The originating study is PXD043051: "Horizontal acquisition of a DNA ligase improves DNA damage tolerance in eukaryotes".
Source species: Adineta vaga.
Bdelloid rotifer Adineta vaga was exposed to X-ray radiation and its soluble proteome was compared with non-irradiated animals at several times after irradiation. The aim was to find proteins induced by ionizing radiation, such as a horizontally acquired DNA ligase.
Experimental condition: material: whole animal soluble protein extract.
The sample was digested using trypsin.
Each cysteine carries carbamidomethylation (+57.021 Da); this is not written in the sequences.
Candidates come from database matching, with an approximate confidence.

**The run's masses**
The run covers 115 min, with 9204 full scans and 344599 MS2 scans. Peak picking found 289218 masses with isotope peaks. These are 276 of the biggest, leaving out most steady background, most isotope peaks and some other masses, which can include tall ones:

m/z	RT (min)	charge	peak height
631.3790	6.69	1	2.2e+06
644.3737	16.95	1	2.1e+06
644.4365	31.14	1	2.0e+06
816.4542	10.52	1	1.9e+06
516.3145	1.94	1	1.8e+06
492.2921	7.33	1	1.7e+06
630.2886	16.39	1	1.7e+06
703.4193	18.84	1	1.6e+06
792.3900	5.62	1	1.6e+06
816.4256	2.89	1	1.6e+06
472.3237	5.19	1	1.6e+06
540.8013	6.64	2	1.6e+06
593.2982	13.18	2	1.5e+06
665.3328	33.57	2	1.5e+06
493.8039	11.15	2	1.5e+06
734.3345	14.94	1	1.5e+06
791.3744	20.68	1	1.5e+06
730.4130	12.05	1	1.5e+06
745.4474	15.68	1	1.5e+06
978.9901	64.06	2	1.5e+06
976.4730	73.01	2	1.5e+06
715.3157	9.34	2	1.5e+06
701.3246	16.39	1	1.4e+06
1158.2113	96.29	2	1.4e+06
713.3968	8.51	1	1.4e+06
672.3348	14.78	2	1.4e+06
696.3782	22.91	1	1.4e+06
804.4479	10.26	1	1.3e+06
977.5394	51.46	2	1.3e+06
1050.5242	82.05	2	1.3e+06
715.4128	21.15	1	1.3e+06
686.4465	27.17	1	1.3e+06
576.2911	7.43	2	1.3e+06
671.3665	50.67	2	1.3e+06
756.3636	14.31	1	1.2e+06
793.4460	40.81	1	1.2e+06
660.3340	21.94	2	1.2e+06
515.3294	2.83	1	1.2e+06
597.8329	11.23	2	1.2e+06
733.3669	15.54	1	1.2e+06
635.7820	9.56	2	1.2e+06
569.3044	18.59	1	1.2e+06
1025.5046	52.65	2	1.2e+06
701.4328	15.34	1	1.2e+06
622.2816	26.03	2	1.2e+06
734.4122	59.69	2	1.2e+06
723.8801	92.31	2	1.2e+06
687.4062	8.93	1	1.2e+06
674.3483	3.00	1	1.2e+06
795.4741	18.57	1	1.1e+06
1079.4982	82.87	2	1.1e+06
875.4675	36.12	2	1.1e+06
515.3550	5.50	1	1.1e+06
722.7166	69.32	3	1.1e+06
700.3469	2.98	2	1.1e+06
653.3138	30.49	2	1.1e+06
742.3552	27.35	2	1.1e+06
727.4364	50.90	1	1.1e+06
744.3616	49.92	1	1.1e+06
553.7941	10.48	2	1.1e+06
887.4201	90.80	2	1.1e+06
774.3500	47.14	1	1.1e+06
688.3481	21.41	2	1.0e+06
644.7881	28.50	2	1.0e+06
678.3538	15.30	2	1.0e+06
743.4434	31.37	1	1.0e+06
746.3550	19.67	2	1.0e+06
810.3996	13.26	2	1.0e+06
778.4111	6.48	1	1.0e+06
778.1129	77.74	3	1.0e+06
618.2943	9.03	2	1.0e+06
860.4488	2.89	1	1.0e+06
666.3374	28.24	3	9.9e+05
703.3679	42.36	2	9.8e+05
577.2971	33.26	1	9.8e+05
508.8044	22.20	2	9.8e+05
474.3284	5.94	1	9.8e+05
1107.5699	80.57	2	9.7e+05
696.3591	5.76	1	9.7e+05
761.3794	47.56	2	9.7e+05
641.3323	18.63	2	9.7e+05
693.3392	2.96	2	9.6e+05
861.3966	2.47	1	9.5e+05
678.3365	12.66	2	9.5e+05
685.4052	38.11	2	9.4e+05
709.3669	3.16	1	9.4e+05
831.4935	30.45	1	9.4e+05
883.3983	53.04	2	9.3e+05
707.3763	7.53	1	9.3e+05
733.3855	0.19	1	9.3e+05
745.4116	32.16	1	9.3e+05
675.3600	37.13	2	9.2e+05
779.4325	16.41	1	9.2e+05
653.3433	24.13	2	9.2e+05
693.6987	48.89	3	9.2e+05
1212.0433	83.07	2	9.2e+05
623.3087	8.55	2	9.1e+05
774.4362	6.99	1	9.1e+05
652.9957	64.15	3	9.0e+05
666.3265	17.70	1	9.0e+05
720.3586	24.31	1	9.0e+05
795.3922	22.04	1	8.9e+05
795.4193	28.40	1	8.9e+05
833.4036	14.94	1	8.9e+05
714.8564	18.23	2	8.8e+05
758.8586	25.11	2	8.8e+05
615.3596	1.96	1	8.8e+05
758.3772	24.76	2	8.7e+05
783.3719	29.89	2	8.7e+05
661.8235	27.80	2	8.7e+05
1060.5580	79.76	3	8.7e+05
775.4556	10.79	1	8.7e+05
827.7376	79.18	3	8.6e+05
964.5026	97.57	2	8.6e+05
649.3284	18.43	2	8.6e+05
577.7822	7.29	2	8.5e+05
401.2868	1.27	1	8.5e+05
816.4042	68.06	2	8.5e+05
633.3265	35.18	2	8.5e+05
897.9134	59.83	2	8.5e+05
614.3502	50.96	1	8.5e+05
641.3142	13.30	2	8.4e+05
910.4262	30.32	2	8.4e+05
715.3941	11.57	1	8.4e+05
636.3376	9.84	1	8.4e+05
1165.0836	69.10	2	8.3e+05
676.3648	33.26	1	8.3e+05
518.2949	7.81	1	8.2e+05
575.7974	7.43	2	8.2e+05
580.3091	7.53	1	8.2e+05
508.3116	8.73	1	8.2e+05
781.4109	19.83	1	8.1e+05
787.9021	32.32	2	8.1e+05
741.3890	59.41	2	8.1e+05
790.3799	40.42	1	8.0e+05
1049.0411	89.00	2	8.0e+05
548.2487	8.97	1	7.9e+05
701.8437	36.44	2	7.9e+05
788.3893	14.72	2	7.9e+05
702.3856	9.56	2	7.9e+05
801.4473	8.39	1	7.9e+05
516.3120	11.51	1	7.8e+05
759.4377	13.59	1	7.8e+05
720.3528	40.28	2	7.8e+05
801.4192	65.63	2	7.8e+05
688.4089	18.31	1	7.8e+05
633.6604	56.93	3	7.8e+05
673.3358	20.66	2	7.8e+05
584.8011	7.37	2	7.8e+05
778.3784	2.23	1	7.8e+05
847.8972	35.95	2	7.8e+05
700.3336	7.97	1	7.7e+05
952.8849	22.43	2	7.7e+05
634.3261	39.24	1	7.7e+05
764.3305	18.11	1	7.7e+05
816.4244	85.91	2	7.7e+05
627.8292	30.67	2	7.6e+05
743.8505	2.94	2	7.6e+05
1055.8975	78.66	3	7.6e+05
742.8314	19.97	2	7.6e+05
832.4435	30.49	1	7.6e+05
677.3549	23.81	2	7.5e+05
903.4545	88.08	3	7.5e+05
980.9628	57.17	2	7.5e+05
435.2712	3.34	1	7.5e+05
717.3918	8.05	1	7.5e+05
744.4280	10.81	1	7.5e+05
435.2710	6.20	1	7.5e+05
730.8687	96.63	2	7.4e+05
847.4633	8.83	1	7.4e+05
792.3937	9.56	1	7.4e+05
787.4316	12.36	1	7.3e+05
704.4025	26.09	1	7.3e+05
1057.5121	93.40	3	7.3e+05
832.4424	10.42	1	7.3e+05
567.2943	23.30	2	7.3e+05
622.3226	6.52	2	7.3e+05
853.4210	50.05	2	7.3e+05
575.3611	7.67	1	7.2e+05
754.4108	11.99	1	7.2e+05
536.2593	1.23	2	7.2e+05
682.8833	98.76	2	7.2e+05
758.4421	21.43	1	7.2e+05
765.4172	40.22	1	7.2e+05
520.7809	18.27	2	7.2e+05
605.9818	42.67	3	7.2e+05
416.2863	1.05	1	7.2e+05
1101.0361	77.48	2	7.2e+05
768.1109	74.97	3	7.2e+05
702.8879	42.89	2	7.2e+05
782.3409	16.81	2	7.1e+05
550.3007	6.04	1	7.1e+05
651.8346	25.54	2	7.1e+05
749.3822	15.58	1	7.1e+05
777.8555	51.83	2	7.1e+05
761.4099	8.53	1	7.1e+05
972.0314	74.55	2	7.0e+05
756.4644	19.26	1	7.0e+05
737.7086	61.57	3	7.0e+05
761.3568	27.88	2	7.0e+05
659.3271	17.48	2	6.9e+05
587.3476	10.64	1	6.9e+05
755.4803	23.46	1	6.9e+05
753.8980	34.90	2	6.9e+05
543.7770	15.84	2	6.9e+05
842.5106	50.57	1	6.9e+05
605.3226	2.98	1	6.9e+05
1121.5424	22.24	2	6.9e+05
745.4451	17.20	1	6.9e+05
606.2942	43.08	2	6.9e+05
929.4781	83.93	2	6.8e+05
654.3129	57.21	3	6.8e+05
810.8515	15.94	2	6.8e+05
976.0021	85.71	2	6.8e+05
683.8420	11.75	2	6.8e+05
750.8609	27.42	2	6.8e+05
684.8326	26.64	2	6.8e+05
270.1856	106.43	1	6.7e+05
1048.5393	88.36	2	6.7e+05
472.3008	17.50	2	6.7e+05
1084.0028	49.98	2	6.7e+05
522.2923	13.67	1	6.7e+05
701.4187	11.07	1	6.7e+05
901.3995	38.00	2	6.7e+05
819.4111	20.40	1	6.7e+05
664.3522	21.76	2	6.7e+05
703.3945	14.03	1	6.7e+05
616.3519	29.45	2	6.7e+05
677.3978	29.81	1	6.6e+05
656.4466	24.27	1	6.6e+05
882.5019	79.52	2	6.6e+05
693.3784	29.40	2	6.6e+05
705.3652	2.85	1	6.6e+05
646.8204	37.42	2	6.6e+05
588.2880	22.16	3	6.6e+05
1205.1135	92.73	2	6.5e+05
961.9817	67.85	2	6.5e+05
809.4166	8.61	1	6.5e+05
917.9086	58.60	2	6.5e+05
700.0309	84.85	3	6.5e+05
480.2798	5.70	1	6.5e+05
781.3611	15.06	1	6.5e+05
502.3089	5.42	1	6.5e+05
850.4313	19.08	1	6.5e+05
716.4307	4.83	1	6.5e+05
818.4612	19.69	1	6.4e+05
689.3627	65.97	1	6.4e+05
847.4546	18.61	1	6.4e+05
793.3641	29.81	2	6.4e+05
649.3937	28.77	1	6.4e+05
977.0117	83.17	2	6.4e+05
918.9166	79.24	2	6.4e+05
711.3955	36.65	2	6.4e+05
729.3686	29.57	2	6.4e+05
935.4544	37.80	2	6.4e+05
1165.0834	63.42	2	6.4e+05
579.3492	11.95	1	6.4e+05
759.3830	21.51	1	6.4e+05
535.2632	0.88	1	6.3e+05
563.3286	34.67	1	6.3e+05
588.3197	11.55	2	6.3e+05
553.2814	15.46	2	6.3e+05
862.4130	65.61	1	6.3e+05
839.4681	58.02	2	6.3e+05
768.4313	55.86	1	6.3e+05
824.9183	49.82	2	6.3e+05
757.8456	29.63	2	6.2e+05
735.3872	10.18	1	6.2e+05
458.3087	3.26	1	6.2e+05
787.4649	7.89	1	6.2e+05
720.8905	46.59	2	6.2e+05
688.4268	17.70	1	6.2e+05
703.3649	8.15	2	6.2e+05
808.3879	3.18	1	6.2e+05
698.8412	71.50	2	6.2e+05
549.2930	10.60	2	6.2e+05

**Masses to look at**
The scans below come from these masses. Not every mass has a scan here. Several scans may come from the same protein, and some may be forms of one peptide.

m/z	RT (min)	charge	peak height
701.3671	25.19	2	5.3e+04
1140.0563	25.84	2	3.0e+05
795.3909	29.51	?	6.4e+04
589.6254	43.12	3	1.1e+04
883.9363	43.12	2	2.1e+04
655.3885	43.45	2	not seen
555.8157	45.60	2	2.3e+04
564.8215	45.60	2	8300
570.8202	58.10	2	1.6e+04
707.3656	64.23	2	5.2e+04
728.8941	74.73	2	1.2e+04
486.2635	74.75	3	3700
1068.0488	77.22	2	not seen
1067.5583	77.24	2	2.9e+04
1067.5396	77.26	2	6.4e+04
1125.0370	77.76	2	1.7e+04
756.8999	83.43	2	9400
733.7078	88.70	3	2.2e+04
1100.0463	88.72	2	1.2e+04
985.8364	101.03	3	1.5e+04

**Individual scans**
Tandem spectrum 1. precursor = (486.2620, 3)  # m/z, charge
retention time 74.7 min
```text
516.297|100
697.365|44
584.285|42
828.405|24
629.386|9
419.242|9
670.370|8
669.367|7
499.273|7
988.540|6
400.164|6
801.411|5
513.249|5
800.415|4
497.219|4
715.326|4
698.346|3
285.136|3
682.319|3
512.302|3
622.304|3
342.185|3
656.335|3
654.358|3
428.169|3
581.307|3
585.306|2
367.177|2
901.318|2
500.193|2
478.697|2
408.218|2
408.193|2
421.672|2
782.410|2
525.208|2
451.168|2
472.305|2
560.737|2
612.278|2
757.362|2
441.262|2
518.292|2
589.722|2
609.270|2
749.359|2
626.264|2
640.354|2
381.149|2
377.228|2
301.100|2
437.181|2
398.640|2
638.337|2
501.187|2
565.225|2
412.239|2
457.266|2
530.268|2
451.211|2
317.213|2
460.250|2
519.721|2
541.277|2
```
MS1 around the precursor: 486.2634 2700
Interpreted peaks:
int. FH	285.136
int. MIP	342.185
int. FHD	400.164
y3	419.242
int. HDIM	497.219
y4-NH3	499.273
int. IFHD	513.249
y4	516.297
b5	584.285
b10++	585.306
y5	629.386
b6	697.365
a7	800.415
b7	828.405
y8	988.540
Top hit: AIFHDIMIPMIR
Match probability: 0.90
Source protein: Extended synaptotagmin-2 (EDS130_LOCUS17212, A0A814KAI2, Adineta ricciae)

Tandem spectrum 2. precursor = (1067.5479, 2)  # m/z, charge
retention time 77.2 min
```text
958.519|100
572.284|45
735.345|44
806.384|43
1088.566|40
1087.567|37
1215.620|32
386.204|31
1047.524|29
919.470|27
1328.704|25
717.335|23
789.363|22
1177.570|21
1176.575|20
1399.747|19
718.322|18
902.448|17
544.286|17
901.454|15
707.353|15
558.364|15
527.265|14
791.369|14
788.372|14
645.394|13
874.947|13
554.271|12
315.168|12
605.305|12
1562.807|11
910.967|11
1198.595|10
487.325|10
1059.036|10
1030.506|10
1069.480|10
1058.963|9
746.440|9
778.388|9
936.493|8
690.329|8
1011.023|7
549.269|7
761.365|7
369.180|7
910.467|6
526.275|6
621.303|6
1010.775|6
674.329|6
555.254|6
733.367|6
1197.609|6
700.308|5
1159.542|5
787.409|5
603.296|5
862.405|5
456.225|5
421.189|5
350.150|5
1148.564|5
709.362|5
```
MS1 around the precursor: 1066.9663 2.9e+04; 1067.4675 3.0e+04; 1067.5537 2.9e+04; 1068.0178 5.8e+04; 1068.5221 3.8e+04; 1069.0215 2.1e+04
Interpreted peaks:
b3	315.168
int. WY	350.150
b4-NH3	369.180
b4	386.204
int. AWY	421.189
y5	487.325
y11++	544.286
b5-H2O	554.271
b5-NH3	555.254
y6	558.364
b5	572.284
y7	645.394
a6	707.353
b6-H2O	717.335
b6-NH3	718.322
b6	735.345
y8	746.440
a7	778.388
b7-H2O	788.372
b7-NH3	789.363
b7	806.384
y16++	874.947
b8-H2O	901.454
b8-NH3	902.448
y17++	910.467
y17++ isotope	910.967
b8	919.470
y10	958.519
b9-NH3	1030.506
b9	1047.524
precursor-NH3++	1059.036
y11	1087.567
y11 isotope	1088.566
b10-NH3	1159.542
b10	1176.575
b10 isotope	1177.570
y12-H2O	1197.609
y12-NH3	1198.595
y12	1215.620
y13	1328.704
y14	1399.747
y15	1562.807
Top hit: NSIAWYALQEPN[Deamidated]TSAGGLIK
Match probability: 0.95
Source protein: Extended synaptotagmin-2 (EDS130_LOCUS17212, A0A814KAI2, Adineta ricciae)

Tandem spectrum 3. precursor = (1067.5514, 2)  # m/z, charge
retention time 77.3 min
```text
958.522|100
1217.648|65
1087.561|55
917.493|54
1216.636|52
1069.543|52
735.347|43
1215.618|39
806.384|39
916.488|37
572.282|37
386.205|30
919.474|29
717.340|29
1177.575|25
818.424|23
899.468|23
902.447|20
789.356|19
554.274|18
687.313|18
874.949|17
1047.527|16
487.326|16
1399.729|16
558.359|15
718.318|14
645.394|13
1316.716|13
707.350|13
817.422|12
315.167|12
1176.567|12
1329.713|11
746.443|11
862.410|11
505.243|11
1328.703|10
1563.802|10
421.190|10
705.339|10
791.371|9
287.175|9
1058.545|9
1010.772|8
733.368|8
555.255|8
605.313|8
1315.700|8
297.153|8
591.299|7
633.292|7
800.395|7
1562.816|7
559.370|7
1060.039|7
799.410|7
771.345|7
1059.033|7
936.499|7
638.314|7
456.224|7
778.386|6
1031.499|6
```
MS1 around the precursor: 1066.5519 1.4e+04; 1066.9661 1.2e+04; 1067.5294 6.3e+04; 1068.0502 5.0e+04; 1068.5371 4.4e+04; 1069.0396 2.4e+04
The same precursor as scan 2 and at about the same time. Shared peaks include that scan's y8, y10, y11, y12, y13, y14, y15 and y16++.
Interpreted peaks:
a3	287.175
b3-H2O	297.153
b3	315.167
b4	386.205
int. AWY	421.190
y5	487.326
b5-H2O	554.274
b5-NH3	555.255
y6	558.359
b5	572.282
y7	645.394
a6	707.350
b6-H2O	717.340
b6-NH3	718.318
b6	735.347
y8	746.443
a7	778.386
b7-NH3	789.356
b7	806.384
y16++	874.949
b8-NH3	902.447
b8	919.474
y10	958.522
b9	1047.527
precursor-H2O++	1058.545
precursor-NH3++	1059.033
y11-H2O	1069.543
y11	1087.561
b10	1176.567
y12	1215.618
y13	1328.703
y13 isotope	1329.713
y14	1399.729
y15	1562.816
Top hit: NSIAWYALQEPN[Deamidated]TSAGGLIK
Match probability: 0.95
Source protein: Extended synaptotagmin-2 (EDS130_LOCUS17212, A0A814KAI2, Adineta ricciae)

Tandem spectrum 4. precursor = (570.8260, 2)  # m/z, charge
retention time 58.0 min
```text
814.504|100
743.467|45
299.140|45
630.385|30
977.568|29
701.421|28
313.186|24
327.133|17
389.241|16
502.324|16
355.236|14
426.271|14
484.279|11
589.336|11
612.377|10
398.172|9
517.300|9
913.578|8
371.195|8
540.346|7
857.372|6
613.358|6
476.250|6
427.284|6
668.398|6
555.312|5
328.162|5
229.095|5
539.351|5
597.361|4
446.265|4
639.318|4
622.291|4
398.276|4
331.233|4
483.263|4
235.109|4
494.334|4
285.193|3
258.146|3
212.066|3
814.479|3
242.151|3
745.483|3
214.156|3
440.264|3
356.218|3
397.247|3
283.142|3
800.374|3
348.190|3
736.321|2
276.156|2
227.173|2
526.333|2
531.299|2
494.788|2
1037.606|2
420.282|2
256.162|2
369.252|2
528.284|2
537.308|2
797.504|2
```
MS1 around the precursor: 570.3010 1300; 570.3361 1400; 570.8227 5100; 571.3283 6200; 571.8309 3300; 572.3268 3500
Interpreted peaks:
int. LQ-CO	214.156
int. YA	235.109
int. LQ	242.151
y2-H2O	258.146
y2	276.156
a2	299.140
int. ALQ	313.186
b2	327.133
int. YAL	348.190
int. LQI	355.236
int. ILE	356.218
y3	389.241
b3	398.172
int. ALQI	426.271
int. YALQ	476.250
int. QILE	484.279
y4	502.324
y5-H2O	612.377
y5-NH3	613.358
b5-NH3	622.291
y5	630.385
b5	639.318
y6	743.467
y7	814.504
y8	977.568
Top hit: YYALQILEK
Match probability: 0.90
Source protein: a variant or close relative of Importin N-terminal domain-containing protein (EDS130_LOCUS15797, A0A814I6W0, Adineta ricciae)

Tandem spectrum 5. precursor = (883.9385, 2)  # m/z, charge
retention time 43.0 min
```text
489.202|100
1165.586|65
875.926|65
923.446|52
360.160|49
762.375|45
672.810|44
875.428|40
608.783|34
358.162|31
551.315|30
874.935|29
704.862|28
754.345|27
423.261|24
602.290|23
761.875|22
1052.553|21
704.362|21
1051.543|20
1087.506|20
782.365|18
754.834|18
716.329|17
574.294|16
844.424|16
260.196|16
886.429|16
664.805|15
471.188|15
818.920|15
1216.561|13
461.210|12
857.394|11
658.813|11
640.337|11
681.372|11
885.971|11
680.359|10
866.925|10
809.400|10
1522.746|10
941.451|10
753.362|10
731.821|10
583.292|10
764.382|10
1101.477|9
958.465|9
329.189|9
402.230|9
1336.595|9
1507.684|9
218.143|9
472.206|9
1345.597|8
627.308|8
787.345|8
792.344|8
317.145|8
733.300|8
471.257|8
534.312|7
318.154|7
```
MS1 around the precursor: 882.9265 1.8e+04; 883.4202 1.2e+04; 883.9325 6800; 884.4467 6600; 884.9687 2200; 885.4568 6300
Interpreted peaks:
y2	260.196
int. LN[Deamidated]E	358.162
b3	360.160
y3	423.261
a4	461.210
b4-H2O	471.188
int. N[Deamidated]EIN	472.206
b4	489.202
y4	551.315
y9-H2O++	574.294
y9++	583.292
b5	602.290
b10++	608.783
b11++	672.810
y5	680.359
y11++	704.362
y11++ isotope	704.862
b6	716.329
y12-NH3++	753.362
b12++	754.345
y12++	761.875
y6	809.400
b7	844.424
precursor-H2O++	874.935
precursor-NH3++	875.428
precursor-NH3++ isotope	875.926
y7	923.446
b8-NH3	941.451
b8	958.465
y8	1051.543
y8 isotope	1052.553
b9	1087.506
y9	1165.586
b10	1216.561
b12	1507.684
y12	1522.746
Top hit: MLN[Deamidated]EINKNEEQYIK
Match probability: 0.99
Source protein: Extended synaptotagmin-2 (EDS130_LOCUS17212, A0A814KAI2, Adineta ricciae)

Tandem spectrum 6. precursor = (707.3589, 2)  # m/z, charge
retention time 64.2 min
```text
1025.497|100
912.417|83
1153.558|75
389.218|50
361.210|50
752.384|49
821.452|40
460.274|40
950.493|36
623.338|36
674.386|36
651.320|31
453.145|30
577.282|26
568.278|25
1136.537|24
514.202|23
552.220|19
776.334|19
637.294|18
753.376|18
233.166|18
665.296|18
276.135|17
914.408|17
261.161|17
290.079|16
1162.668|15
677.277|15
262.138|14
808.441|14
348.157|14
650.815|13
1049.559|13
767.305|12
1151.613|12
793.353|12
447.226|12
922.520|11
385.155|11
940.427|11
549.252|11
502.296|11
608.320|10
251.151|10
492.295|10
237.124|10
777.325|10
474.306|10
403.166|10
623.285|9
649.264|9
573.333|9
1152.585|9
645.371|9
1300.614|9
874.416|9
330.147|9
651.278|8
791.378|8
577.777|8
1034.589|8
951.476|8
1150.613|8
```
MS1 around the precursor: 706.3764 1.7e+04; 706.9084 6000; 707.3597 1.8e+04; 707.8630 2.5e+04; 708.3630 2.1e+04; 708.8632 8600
Interpreted peaks:
a2	233.166
b2	261.161
y2	262.138
int. FQ	276.135
int. CE	290.079
y3	361.210
int. LCE-H2O	385.155
b3	389.218
int. LCE	403.166
int. CEY	453.145
y4	460.274
a4	474.306
b4	502.296
int. FQLC	549.252
y9-H2O++	568.278
y9++	577.282
y5	623.338
y10++	650.815
y6	752.384
b6	791.378
y7	912.417
y8	1025.497
y9-NH3	1136.537
b9	1152.585
y9	1153.558
y10	1300.614
Top hit: IFQLCEYVVDK
Match probability: 0.99
Source protein: a variant or close relative of Importin N-terminal domain-containing protein (EDS130_LOCUS15797, A0A814I6W0, Adineta ricciae)
Probably co-isolated: YTTVEFTGDILR (2+), giving y5 573.333, y6 674.386, y7 821.452, y8 950.493, y9 1049.559, y10 1150.613

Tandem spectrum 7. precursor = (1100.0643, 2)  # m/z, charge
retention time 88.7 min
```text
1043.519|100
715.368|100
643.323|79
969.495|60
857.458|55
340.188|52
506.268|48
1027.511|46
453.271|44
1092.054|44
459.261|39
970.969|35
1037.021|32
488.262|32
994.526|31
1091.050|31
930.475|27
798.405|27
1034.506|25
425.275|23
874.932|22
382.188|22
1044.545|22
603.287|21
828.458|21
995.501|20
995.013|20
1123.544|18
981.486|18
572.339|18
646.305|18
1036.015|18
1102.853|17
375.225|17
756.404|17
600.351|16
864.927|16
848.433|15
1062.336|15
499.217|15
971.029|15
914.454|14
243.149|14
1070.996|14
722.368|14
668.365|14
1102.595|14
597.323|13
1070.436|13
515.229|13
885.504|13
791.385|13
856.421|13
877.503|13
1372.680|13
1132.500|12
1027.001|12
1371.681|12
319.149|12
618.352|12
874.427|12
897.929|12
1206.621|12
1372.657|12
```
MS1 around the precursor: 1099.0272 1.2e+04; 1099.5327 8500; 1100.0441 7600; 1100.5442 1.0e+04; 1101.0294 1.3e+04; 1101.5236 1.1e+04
Interpreted peaks:
b3	340.188
y3	375.225
a4	425.275
b4	453.271
y4-H2O	488.262
y4	506.268
int. TFEH	515.229
b5	600.351
y5	643.323
b6	715.368
b12++	722.368
y6	756.404
y13-H2O++	791.385
b7	828.458
y7	857.458
y14-H2O++	864.927
y15++	930.475
b16++	969.495
y8	994.526
y16++	995.013
b17++	1027.001
y17-H2O++	1034.506
y17++	1043.519
precursor-H2O++	1091.050
y9	1123.544
y11	1371.681
y11 isotope	1372.680
Top hit: IPEIFDLTFEHTLHMIDK
Match probability: 0.99
Source protein: a variant or close relative of Importin N-terminal domain-containing protein (EDS130_LOCUS15797, A0A814I6W0, Adineta ricciae)

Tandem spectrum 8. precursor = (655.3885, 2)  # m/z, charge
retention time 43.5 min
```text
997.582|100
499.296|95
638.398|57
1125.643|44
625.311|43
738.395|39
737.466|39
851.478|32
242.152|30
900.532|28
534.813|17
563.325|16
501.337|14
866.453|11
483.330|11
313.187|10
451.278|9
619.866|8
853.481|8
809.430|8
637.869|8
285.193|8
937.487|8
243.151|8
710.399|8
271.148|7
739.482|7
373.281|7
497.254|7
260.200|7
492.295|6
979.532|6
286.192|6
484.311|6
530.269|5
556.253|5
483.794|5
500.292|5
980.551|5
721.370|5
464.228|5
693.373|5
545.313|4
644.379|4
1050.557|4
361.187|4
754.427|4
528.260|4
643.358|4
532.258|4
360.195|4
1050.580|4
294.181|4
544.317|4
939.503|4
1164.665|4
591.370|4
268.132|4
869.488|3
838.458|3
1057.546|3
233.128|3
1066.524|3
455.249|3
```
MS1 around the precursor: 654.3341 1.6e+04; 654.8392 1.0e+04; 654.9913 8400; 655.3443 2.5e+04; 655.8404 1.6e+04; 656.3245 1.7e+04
Interpreted peaks:
b3	242.152
y2	260.200
a4	285.193
b4	313.187
int. PYV	360.195
y3	373.281
y4-H2O	483.330
y4-NH3	484.311
int. HQLI	492.295
int. PYVH	497.254
y8++	499.296
y4	501.337
int. YVHQ	528.260
y9++	534.813
y10++	563.325
y11++	619.866
int. PYVHQ	625.311
y5	638.398
y6	737.466
int. PYVHQL	738.395
b8	809.430
y7	900.532
b9	937.487
y8-NH3	980.551
y8	997.582
b10	1050.580
y10	1125.643
Top hit: ALGAPYVHQLIK
Match probability: 0.99
Source protein: a variant or close relative of Importin N-terminal domain-containing protein (EDS130_LOCUS15797, A0A814I6W0, Adineta ricciae)

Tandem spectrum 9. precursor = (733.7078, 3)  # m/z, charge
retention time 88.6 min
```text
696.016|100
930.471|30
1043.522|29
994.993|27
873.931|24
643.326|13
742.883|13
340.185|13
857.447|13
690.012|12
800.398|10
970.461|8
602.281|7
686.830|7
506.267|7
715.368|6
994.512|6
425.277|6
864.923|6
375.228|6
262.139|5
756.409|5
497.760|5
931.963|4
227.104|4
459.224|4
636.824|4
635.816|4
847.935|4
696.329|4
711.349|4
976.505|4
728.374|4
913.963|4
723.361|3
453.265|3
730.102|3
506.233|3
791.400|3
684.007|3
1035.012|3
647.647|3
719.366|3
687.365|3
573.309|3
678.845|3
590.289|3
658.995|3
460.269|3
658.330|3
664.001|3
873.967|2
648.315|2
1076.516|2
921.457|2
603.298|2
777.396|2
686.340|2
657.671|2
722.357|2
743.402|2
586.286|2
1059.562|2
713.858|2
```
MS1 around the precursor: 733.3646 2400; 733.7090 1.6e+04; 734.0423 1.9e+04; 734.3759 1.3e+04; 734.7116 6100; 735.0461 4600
Same neutral mass as scan 7, at another charge and at about the same time. Shared peaks include that scan's y4, y5, y6, y7, y8, y15++, y16++ and y17++.
Interpreted peaks:
int. PE	227.104
y2	262.139
b3	340.185
y3	375.228
a4	425.277
b4	453.265
y8++	497.760
y4	506.267
int. PEIFD	602.281
y10++	635.816
y5	643.326
y11++	686.340
y17+++	696.016
b6	715.368
b12++	722.357
y12++	742.883
y6	756.409
y13-H2O++	791.400
y13++	800.398
y7	857.447
y14-H2O++	864.923
y14++	873.931
y15-H2O++	921.457
y15++	930.471
y8-H2O	976.505
y8	994.512
y16++	994.993
y17-NH3++	1035.012
y17++	1043.522
Top hit: IPEIFDLTFEHTLHMIDK
Match probability: 0.99
Source protein: a variant or close relative of Importin N-terminal domain-containing protein (EDS130_LOCUS15797, A0A814I6W0, Adineta ricciae)

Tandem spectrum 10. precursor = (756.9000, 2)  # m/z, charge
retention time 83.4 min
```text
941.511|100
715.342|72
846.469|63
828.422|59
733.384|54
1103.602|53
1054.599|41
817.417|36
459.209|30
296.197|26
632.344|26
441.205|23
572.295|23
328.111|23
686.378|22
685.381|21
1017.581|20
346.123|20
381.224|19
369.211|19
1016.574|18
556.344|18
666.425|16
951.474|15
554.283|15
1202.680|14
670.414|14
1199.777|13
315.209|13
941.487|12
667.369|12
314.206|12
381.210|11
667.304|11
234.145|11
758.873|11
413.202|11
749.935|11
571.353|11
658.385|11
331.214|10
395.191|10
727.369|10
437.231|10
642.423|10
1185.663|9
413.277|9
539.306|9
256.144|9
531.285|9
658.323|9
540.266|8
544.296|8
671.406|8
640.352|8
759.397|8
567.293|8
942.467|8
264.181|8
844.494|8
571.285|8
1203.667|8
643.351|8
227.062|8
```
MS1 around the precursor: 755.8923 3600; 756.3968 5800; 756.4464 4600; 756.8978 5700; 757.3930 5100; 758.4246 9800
Interpreted peaks:
b2-H2O	227.062
y2	234.145
b3-H2O	328.111
b3	346.123
y3	381.210
b4-H2O	441.205
b4	459.209
a5	544.296
b5-H2O	554.283
b5	572.295
y5	658.323
b6-H2O	667.369
b6	685.381
y6	715.342
y7	828.422
y8	941.511
y9	1054.599
Top hit: EDTLILIGNYFSK
Match probability: 0.50
Not ruled out: EDTLLLIGNYFSK - 0.50
I/L variants: identical fragment masses.
Source protein: a variant or close relative of Importin N-terminal domain-containing protein (EDS130_LOCUS15797, A0A814I6W0, Adineta ricciae)

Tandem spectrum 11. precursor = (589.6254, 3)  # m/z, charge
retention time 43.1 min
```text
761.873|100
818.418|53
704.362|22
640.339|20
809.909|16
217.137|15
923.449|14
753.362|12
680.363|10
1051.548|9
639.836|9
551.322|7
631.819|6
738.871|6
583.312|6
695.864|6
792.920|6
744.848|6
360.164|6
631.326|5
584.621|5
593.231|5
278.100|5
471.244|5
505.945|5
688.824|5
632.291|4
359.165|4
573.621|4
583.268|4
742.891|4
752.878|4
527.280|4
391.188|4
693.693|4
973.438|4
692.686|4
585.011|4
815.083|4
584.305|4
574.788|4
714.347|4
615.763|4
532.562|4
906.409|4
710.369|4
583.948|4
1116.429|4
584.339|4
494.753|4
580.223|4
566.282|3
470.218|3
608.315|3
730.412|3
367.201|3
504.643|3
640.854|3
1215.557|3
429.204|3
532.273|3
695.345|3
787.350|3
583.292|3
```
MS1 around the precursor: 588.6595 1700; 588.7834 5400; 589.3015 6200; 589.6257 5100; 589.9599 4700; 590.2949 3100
The same neutral mass as scan 5, at another charge and at about the same time. The peaks in common include scan 5's b3, y4, y5, y7, y8, y9++, y11++ and y12++.
Interpreted peaks:
a2	217.137
b3	360.164
int. LN[Deamidated]EI	471.244
y4	551.322
y9-NH3++	574.788
y9++	583.292
precursor-NH3+++	583.948
y10-NH3++	631.326
y10++	639.836
y5	680.363
y11-H2O++	695.345
y11++	704.362
y12-H2O++	752.878
y12-NH3++	753.362
y12++	761.873
y13-NH3++	809.909
y13++	818.418
y7-NH3	906.409
y7	923.449
y8	1051.548
Top hit: MLN[Deamidated]EINKNEEQYIK
Match probability: 0.98
Source protein: Extended synaptotagmin-2 (EDS130_LOCUS17212, A0A814KAI2, Adineta ricciae)

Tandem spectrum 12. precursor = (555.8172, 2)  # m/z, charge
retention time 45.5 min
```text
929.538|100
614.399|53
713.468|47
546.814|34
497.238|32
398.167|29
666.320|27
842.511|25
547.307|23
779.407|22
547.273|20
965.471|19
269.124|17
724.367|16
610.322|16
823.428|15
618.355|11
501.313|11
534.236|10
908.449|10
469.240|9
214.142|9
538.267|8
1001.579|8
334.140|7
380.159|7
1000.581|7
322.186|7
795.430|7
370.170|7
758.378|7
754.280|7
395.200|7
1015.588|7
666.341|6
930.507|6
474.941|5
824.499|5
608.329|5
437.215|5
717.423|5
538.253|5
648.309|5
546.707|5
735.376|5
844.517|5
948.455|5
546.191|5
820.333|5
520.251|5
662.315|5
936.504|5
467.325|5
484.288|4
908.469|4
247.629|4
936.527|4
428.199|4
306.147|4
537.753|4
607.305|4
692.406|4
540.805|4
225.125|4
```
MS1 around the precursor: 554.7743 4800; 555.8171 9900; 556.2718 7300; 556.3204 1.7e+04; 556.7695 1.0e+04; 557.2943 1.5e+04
Interpreted peaks: none made
Top hit: no peptide assigned

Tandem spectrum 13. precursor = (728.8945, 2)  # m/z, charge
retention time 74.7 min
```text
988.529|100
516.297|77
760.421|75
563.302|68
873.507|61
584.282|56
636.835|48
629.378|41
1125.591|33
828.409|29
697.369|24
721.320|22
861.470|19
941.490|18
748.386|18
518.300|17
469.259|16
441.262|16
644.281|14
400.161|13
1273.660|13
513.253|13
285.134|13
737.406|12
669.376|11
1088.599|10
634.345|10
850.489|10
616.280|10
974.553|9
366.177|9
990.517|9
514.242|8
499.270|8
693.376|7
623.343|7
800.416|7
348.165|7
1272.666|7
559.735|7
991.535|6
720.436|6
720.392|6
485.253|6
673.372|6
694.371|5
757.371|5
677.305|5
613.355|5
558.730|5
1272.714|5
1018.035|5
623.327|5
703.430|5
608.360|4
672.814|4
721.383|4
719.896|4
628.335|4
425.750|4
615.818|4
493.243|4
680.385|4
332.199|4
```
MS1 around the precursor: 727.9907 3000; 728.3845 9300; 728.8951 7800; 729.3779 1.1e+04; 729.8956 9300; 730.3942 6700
The same neutral mass as scan 1, at another charge and at about the same time. Recurring here: that scan's b5, b6, b7, y4, y5 and y8.
Interpreted peaks:
int. FH	285.134
b3	332.199
int. HDI	366.177
int. FHD	400.161
a4	441.262
b4	469.259
y4-NH3	499.270
y4	516.297
y9++	563.302
b5	584.282
y5	629.378
y10++	636.835
a6	669.376
y11++	693.376
b6	697.369
precursor-H2O++	719.896
precursor-NH3++	720.392
y6	760.421
a7	800.416
b7	828.409
y7	873.507
b8	941.490
y8	988.529
y9	1125.591
y10	1272.666
Top hit: AIFHDIMIPMIR
Match probability: 0.99
Source protein: Extended synaptotagmin-2 (EDS130_LOCUS17212, A0A814KAI2, Adineta ricciae)

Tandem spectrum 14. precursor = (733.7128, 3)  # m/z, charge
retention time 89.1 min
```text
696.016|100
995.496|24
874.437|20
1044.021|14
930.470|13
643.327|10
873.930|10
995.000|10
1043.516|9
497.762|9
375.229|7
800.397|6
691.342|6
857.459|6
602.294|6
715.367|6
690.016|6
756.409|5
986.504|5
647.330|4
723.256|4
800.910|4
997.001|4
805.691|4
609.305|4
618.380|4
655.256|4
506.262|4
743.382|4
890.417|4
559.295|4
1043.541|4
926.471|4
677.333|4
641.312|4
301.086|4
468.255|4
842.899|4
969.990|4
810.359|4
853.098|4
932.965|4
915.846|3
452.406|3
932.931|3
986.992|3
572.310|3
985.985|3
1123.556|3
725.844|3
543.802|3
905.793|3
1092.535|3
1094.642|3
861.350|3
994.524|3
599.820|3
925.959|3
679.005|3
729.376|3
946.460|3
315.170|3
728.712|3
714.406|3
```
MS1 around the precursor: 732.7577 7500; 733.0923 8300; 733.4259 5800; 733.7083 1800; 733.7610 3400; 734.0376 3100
The same neutral mass as scan 7, at another charge and at about the same time. Shared peaks include that scan's y5, y6, y7, y8, y9, y15++, y16++ and y17++.
Interpreted peaks:
y3	375.229
y8++	497.762
y4	506.262
y5	643.327
y11-H2O++	677.333
y17+++	696.016
b6	715.367
y6	756.409
y13++	800.397
y7	857.459
y14++	873.930
y14++ isotope	874.437
y15++	930.470
y16-H2O++	985.985
y8	994.524
y16++	995.000
y17++	1043.516
y17++ isotope	1044.021
y9	1123.556
Top hit: IPEIFDLTFEHTLHMIDK
Match probability: 0.99
Source protein: a variant or close relative of Importin N-terminal domain-containing protein (EDS130_LOCUS15797, A0A814I6W0, Adineta ricciae)

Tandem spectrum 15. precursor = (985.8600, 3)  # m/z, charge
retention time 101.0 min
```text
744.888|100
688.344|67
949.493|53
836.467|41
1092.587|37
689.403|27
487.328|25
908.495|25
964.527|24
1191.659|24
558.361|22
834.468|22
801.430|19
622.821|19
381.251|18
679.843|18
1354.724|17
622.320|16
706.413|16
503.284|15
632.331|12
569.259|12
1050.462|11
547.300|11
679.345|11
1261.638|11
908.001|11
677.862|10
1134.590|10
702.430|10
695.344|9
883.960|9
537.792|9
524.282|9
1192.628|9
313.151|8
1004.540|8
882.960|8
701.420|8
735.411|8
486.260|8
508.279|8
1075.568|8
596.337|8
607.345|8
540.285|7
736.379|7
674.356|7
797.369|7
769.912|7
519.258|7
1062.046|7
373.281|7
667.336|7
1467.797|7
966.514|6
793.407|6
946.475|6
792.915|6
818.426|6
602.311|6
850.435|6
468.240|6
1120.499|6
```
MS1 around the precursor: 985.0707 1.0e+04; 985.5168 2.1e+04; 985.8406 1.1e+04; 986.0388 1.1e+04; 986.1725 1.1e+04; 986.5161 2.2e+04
Interpreted peaks:
y3	373.281
b4	381.251
y4	487.328
int. PLAPE	508.279
int. YVQQ	519.258
y5	558.361
y10++	596.337
b6	607.345
y11++	677.862
y6	689.403
y7	836.467
y8	964.527
y9-NH3	1075.568
y9	1092.587
y10	1191.659
y11	1354.724
y12	1467.797
Top hit: VPLAPEIQDPAQN[Deamidated]LLYVQQFMANLLK as its M+1 isotope
Match probability: 0.50
Not ruled out: VPLAPEIQ[Deamidated]DPAQNLLYVQQFMANLLK as its M+1 isotope - 0.15; VPLAPEIQDPAQ[Deamidated]NLLYVQQFMANLLK as its M+1 isotope - 0.10; VPLAPEIQDPAQNLLYVQQFMANLLK as its M+2 isotope - 0.10
The 1 Da shift has two readings: isotope or deamidation.
Source protein: a variant or close relative of Importin N-terminal domain-containing protein (EDS130_LOCUS15797, A0A814I6W0, Adineta ricciae)

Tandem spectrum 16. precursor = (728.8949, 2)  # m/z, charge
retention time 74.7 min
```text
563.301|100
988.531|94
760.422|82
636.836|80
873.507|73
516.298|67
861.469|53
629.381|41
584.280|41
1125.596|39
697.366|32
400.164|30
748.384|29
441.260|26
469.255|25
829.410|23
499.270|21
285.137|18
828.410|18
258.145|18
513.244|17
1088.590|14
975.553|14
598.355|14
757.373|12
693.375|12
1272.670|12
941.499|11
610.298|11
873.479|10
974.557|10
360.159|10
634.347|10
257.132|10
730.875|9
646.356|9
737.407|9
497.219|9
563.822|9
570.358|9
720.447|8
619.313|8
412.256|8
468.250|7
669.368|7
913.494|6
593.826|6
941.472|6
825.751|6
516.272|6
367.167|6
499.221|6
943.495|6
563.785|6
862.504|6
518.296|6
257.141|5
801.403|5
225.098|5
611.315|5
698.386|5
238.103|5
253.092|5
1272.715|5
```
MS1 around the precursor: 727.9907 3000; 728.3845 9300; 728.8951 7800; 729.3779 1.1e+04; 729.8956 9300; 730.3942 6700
The same precursor as scan 13 and at about the same time. The peaks in common include that scan's y6, y7, y8, y9, y9++, y10, y10++ and y11++.
Interpreted peaks:
int. HD-CO	225.098
int. HD	253.092
int. FH-CO	257.141
int. FH	285.137
int. DIM	360.159
int. FHD	400.164
a4	441.260
b4	469.255
int. HDIM	497.219
y4-NH3	499.270
int. IFHD	513.244
y4	516.298
y9++	563.301
b5	584.280
y5	629.381
y10++	636.836
y11++	693.375
b6	697.366
y6	760.422
b7	828.410
y7	873.507
a8	913.494
b8	941.499
y8	988.531
y9	1125.596
y10	1272.670
Top hit: AIFHDIMIPMIR
Match probability: 0.99
Source protein: Extended synaptotagmin-2 (EDS130_LOCUS17212, A0A814KAI2, Adineta ricciae)

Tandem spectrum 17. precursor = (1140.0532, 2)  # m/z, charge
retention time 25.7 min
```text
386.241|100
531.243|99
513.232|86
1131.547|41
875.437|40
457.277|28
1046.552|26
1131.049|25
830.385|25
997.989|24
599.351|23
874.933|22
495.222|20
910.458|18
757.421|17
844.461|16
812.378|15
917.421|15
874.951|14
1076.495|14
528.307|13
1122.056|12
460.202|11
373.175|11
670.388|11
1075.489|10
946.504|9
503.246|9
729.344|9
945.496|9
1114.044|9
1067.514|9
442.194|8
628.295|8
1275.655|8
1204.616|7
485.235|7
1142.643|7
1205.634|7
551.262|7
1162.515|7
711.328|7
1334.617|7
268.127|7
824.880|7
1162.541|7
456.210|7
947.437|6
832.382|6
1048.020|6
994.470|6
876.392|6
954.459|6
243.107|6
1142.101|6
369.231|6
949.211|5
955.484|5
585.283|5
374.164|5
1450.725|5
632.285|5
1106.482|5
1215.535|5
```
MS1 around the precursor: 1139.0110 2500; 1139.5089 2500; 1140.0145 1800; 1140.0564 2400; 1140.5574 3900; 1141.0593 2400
Interpreted peaks: none made
Top hit: unknown

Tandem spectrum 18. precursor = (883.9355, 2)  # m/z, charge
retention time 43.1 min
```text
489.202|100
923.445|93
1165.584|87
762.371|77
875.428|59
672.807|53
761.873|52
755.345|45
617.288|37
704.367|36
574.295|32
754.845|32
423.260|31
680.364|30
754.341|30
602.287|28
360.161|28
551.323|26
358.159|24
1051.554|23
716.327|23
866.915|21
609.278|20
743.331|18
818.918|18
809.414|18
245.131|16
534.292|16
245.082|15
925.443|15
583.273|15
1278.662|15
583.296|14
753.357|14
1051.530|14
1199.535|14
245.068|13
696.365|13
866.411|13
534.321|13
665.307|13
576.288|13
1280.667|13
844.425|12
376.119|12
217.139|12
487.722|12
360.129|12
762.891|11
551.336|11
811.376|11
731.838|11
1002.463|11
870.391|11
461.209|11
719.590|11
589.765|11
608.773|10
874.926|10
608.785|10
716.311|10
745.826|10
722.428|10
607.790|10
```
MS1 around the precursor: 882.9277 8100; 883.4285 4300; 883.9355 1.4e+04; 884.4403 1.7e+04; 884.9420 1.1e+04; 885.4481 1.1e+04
The same neutral mass as scan 11, at another charge and at about the same time. Recurring here: that scan's b3, y4, y5, y7, y8, y9++, y11++ and y12++.
Interpreted peaks:
a2	217.139
b2	245.131
int. LN[Deamidated]E	358.159
b3	360.161
y3	423.260
a4	461.209
b4	489.202
y4-NH3	534.292
y4	551.323
y9-H2O++	574.295
y9++	583.296
b5	602.287
b10++	608.785
b11++	672.807
y5	680.364
y11++	704.367
b6	716.327
b12-NH3++	745.826
y12-NH3++	753.357
b12++	754.341
b12++ isotope	754.845
b12++ 2nd isotope	755.345
y12++	761.873
y12++ isotope	762.371
y6	809.414
b7	844.425
precursor-H2O++	874.926
precursor-NH3++	875.428
y7	923.445
y8	1051.530
y9	1165.584
b10-NH3	1199.535
y10	1278.662
Top hit: MLN[Deamidated]EINKNEEQYIK
Match probability: 0.99
Source protein: Extended synaptotagmin-2 (EDS130_LOCUS17212, A0A814KAI2, Adineta ricciae)

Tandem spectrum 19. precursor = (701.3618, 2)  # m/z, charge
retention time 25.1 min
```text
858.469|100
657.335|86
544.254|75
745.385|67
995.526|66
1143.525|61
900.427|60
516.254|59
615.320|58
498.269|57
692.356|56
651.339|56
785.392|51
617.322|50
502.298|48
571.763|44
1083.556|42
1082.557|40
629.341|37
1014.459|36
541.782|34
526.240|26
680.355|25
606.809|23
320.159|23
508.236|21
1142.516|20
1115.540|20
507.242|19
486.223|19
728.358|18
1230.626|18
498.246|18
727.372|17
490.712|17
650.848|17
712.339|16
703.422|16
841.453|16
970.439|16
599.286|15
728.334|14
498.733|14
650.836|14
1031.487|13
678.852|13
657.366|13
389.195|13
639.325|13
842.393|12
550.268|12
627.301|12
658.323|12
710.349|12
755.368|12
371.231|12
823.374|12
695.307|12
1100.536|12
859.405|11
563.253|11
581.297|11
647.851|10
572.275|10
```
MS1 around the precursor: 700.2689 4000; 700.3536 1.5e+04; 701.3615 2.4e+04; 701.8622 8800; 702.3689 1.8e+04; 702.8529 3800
Interpreted peaks:
b3	320.159
y3-NH3	371.231
y8++	498.269
b9-H2O++	498.733
y4	502.298
a5	516.254
b5-H2O	526.240
y9++	541.782
b5	544.254
b10-NH3++	563.253
b10++	571.763
y10-NH3++	606.809
y10++	615.320
y5	617.322
a6	629.341
b6-H2O	639.325
y11++	650.836
b6	657.335
precursor-H2O++	692.356
y6-H2O	727.372
y6-NH3	728.358
y6	745.385
b7	785.392
y7-NH3	841.453
y7	858.469
b8	900.427
y8	995.526
b9	1014.459
y9	1082.557
y9 isotope	1083.556
b10	1142.516
Top hit: TAFSHLQDNQIK
Match probability: 0.99
Source protein: a variant or close relative of Importin N-terminal domain-containing protein (EDS130_LOCUS15797, A0A814I6W0, Adineta ricciae)

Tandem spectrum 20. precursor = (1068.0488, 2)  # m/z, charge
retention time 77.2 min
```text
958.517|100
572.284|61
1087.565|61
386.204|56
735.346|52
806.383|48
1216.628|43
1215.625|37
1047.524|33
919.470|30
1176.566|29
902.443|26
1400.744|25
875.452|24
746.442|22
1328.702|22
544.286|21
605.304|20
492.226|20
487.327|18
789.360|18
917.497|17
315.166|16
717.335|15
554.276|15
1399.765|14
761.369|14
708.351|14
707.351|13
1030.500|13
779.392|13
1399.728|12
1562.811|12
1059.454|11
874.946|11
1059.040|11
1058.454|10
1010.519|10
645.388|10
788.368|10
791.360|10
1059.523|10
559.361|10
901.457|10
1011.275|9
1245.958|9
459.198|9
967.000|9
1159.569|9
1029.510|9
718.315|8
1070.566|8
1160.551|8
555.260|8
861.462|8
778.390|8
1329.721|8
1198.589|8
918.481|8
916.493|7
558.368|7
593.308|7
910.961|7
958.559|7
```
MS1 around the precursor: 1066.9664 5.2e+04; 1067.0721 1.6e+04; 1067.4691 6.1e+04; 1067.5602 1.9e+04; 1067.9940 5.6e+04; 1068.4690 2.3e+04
Interpreted peaks:
b3	315.166
b4	386.204
y5	487.327
int. AWYA	492.226
y11++	544.286
b5-H2O	554.276
b5-NH3	555.260
y6	558.368
b5	572.284
y7	645.388
a6	707.351
a6 isotope	708.351
b6-H2O	717.335
b6-NH3	718.315
b6	735.346
y8	746.442
a7	778.390
a7 isotope	779.392
b7-H2O	788.368
b7-NH3	789.360
b7	806.383
y9	861.462
y16++	874.946
y16++ isotope	875.452
b8-H2O	901.457
b8-NH3	902.443
b8	919.470
y10	958.517
y18++	967.000
y19++	1010.519
b9-H2O	1029.510
b9-NH3	1030.500
b9	1047.524
precursor-NH3++	1059.040
y11	1087.565
b10	1176.566
y12-NH3	1198.589
y12	1215.625
y12 isotope	1216.628
y13	1328.702
y14	1399.728
y15	1562.811
Top hit: NSIAWYALQEPN[Deamidated]TSAGGLIK as its M+1 isotope
Match probability: 0.90
Source protein: Extended synaptotagmin-2 (EDS130_LOCUS17212, A0A814KAI2, Adineta ricciae)

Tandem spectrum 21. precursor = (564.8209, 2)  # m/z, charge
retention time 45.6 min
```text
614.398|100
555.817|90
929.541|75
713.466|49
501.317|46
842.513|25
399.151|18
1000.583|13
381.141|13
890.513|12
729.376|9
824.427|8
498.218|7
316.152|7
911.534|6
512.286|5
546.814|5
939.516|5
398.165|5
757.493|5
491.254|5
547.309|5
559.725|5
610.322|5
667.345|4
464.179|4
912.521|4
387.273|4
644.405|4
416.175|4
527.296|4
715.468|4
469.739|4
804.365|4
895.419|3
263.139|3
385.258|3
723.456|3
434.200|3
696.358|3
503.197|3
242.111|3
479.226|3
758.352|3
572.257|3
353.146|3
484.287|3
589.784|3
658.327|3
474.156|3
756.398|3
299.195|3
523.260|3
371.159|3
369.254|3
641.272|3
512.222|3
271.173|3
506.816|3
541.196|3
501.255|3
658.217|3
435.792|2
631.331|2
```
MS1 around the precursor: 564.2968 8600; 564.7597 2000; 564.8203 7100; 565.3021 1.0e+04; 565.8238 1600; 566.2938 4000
Interpreted peaks:
y2-NH3	271.173
y5-NH3++	299.195
int. SEV	316.152
y3	387.273
b4-H2O	398.165
b4-NH3	399.151
b4	416.175
y4-NH3	484.287
b5-NH3	498.218
y4	501.317
precursor-H2O++	555.817
b6-H2O	610.322
y5	614.398
y6	713.466
b8-NH3	824.427
y7	842.513
y8-H2O	911.534
y8-NH3	912.521
y8	929.541
y9	1000.583
Top hit: QASEVLNVLR
Match probability: 0.99
Source protein: a variant or close relative of Importin N-terminal domain-containing protein (EDS130_LOCUS15797, A0A814I6W0, Adineta ricciae)

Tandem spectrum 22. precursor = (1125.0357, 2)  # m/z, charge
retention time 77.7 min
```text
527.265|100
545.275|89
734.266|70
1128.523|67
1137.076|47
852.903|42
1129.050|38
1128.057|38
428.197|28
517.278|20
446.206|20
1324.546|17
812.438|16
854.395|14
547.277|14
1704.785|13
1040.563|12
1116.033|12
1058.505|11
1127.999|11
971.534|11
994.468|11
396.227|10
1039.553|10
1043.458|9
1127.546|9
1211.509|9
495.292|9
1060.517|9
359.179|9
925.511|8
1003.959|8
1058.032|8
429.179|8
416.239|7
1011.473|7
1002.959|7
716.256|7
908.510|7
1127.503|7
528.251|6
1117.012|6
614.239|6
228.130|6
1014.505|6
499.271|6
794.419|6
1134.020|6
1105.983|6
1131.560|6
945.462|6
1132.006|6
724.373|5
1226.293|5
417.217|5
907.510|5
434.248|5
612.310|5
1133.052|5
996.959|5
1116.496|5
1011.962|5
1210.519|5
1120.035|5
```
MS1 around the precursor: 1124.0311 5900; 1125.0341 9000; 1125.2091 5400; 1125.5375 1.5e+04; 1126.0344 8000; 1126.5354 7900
Interpreted peaks:
b2	228.130
b3	359.179
b4-H2O	428.197
b4-NH3	429.179
b4	446.206
int. PGILN	495.292
a5	517.278
b5-H2O	527.265
b5-NH3	528.251
b5	545.275
y6-H2O	716.256
y6	734.266
b8-H2O	794.419
b8	812.438
y15++	852.903
b9-H2O	907.510
b9	925.511
b18++	994.468
y18-NH3++	1002.959
y18++	1011.473
b10	1039.553
b10 isotope	1040.563
b19++	1058.505
precursor-H2O++	1116.033
y10	1210.519
y11	1324.546
y15	1704.785
Top hit: VQMSVPGILNPHEIPEDMQD
Match probability: 0.99
Source protein: a variant or close relative of Importin N-terminal domain-containing protein (EDS130_LOCUS15797, A0A814I6W0, Adineta ricciae)

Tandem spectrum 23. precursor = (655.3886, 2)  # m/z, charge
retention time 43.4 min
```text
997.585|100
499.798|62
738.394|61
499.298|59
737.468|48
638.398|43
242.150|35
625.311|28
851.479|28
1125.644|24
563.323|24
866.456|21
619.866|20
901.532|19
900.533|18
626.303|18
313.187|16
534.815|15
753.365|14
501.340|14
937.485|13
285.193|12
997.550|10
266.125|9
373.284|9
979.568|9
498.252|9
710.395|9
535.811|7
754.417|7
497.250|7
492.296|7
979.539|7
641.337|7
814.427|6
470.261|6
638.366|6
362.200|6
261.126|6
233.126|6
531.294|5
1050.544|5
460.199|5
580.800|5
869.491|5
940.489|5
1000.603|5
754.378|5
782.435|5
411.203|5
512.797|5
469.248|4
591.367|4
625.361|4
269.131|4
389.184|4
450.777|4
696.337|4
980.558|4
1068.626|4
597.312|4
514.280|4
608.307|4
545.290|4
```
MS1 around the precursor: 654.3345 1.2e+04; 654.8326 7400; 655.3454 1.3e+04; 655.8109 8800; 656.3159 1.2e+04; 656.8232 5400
Same precursor as scan 8 and at about the same time. Recurring here: that scan's y6, y7, y8, y8++, y9++, y10, y10++ and y11++.
Interpreted peaks:
b3	242.150
int. PY	261.126
int. HQ	266.125
a4	285.193
b4	313.187
y3	373.284
int. GAPY	389.184
y7++	450.777
b9++	469.248
int. HQLI	492.296
int. PYVH	497.250
y8++	499.298
y8++ isotope	499.798
y4	501.340
y9++	534.815
y10++	563.323
y11++	619.866
int. PYVHQ	625.311
y5	638.398
y6	737.468
int. PYVHQL	738.394
y7	900.533
y7 isotope	901.532
b9	937.485
y8-NH3	980.558
y8	997.585
y9	1068.626
y10	1125.644
Top hit: ALGAPYVHQLIK
Match probability: 0.99
Source protein: a variant or close relative of Importin N-terminal domain-containing protein (EDS130_LOCUS15797, A0A814I6W0, Adineta ricciae)

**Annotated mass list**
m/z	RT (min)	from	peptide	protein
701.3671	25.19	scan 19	TAFSHLQDNQIK	a variant or close relative of Importin N-terminal domain-containing protein (A0A814I6W0)
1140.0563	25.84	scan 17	unassigned	-
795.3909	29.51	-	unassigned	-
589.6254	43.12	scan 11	MLN[Deamidated]EINKNEEQYIK	Extended synaptotagmin-2 (A0A814KAI2)
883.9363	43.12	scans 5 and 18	MLN[Deamidated]EINKNEEQYIK	Extended synaptotagmin-2 (A0A814KAI2)
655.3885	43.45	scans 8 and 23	ALGAPYVHQLIK	a variant or close relative of Importin N-terminal domain-containing protein (A0A814I6W0)
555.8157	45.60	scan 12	unassigned	-
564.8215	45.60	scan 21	QASEVLNVLR	a variant or close relative of Importin N-terminal domain-containing protein (A0A814I6W0)
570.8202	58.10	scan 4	YYALQILEK	a variant or close relative of Importin N-terminal domain-containing protein (A0A814I6W0)
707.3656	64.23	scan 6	IFQLCEYVVDK	a variant or close relative of Importin N-terminal domain-containing protein (A0A814I6W0)
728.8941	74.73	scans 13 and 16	AIFHDIMIPMIR	Extended synaptotagmin-2 (A0A814KAI2)
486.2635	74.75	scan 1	AIFHDIMIPMIR	Extended synaptotagmin-2 (A0A814KAI2)
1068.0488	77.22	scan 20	NSIAWYALQEPN[Deamidated]TSAGGLIK as its M+1 isotope	Extended synaptotagmin-2 (A0A814KAI2)
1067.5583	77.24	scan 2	NSIAWYALQEPN[Deamidated]TSAGGLIK	Extended synaptotagmin-2 (A0A814KAI2)
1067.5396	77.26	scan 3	NSIAWYALQEPN[Deamidated]TSAGGLIK	Extended synaptotagmin-2 (A0A814KAI2)
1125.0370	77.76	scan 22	VQMSVPGILNPHEIPEDMQD	a variant or close relative of Importin N-terminal domain-containing protein (A0A814I6W0)
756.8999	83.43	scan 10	EDTLILIGNYFSK (I or L uncertain)	a variant or close relative of Importin N-terminal domain-containing protein (A0A814I6W0)
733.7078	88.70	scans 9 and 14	IPEIFDLTFEHTLHMIDK	a variant or close relative of Importin N-terminal domain-containing protein (A0A814I6W0)
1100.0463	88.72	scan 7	IPEIFDLTFEHTLHMIDK	a variant or close relative of Importin N-terminal domain-containing protein (A0A814I6W0)
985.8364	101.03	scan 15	VPLAPEIQDPAQN[Deamidated]LLYVQQFMANLLK as its M+1 isotope (uncertain)	a variant or close relative of Importin N-terminal domain-containing protein (A0A814I6W0)

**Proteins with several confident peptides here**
- Scans 1, 2, 3, 5, 11, 13, 16, 18 and 20: 3 peptides of Extended synaptotagmin-2 (EDS130_LOCUS17212, A0A814KAI2, Adineta ricciae). These scans cover residues 108-121, 160-171 and 789-808 of its 821 residues.
- Scans 4, 6, 7, 8, 9, 10, 14, 15, 19, 21, 22 and 23: 9 peptides of Importin N-terminal domain-containing protein (EDS130_LOCUS15797, A0A814I6W0, Adineta ricciae) or of its close relatives.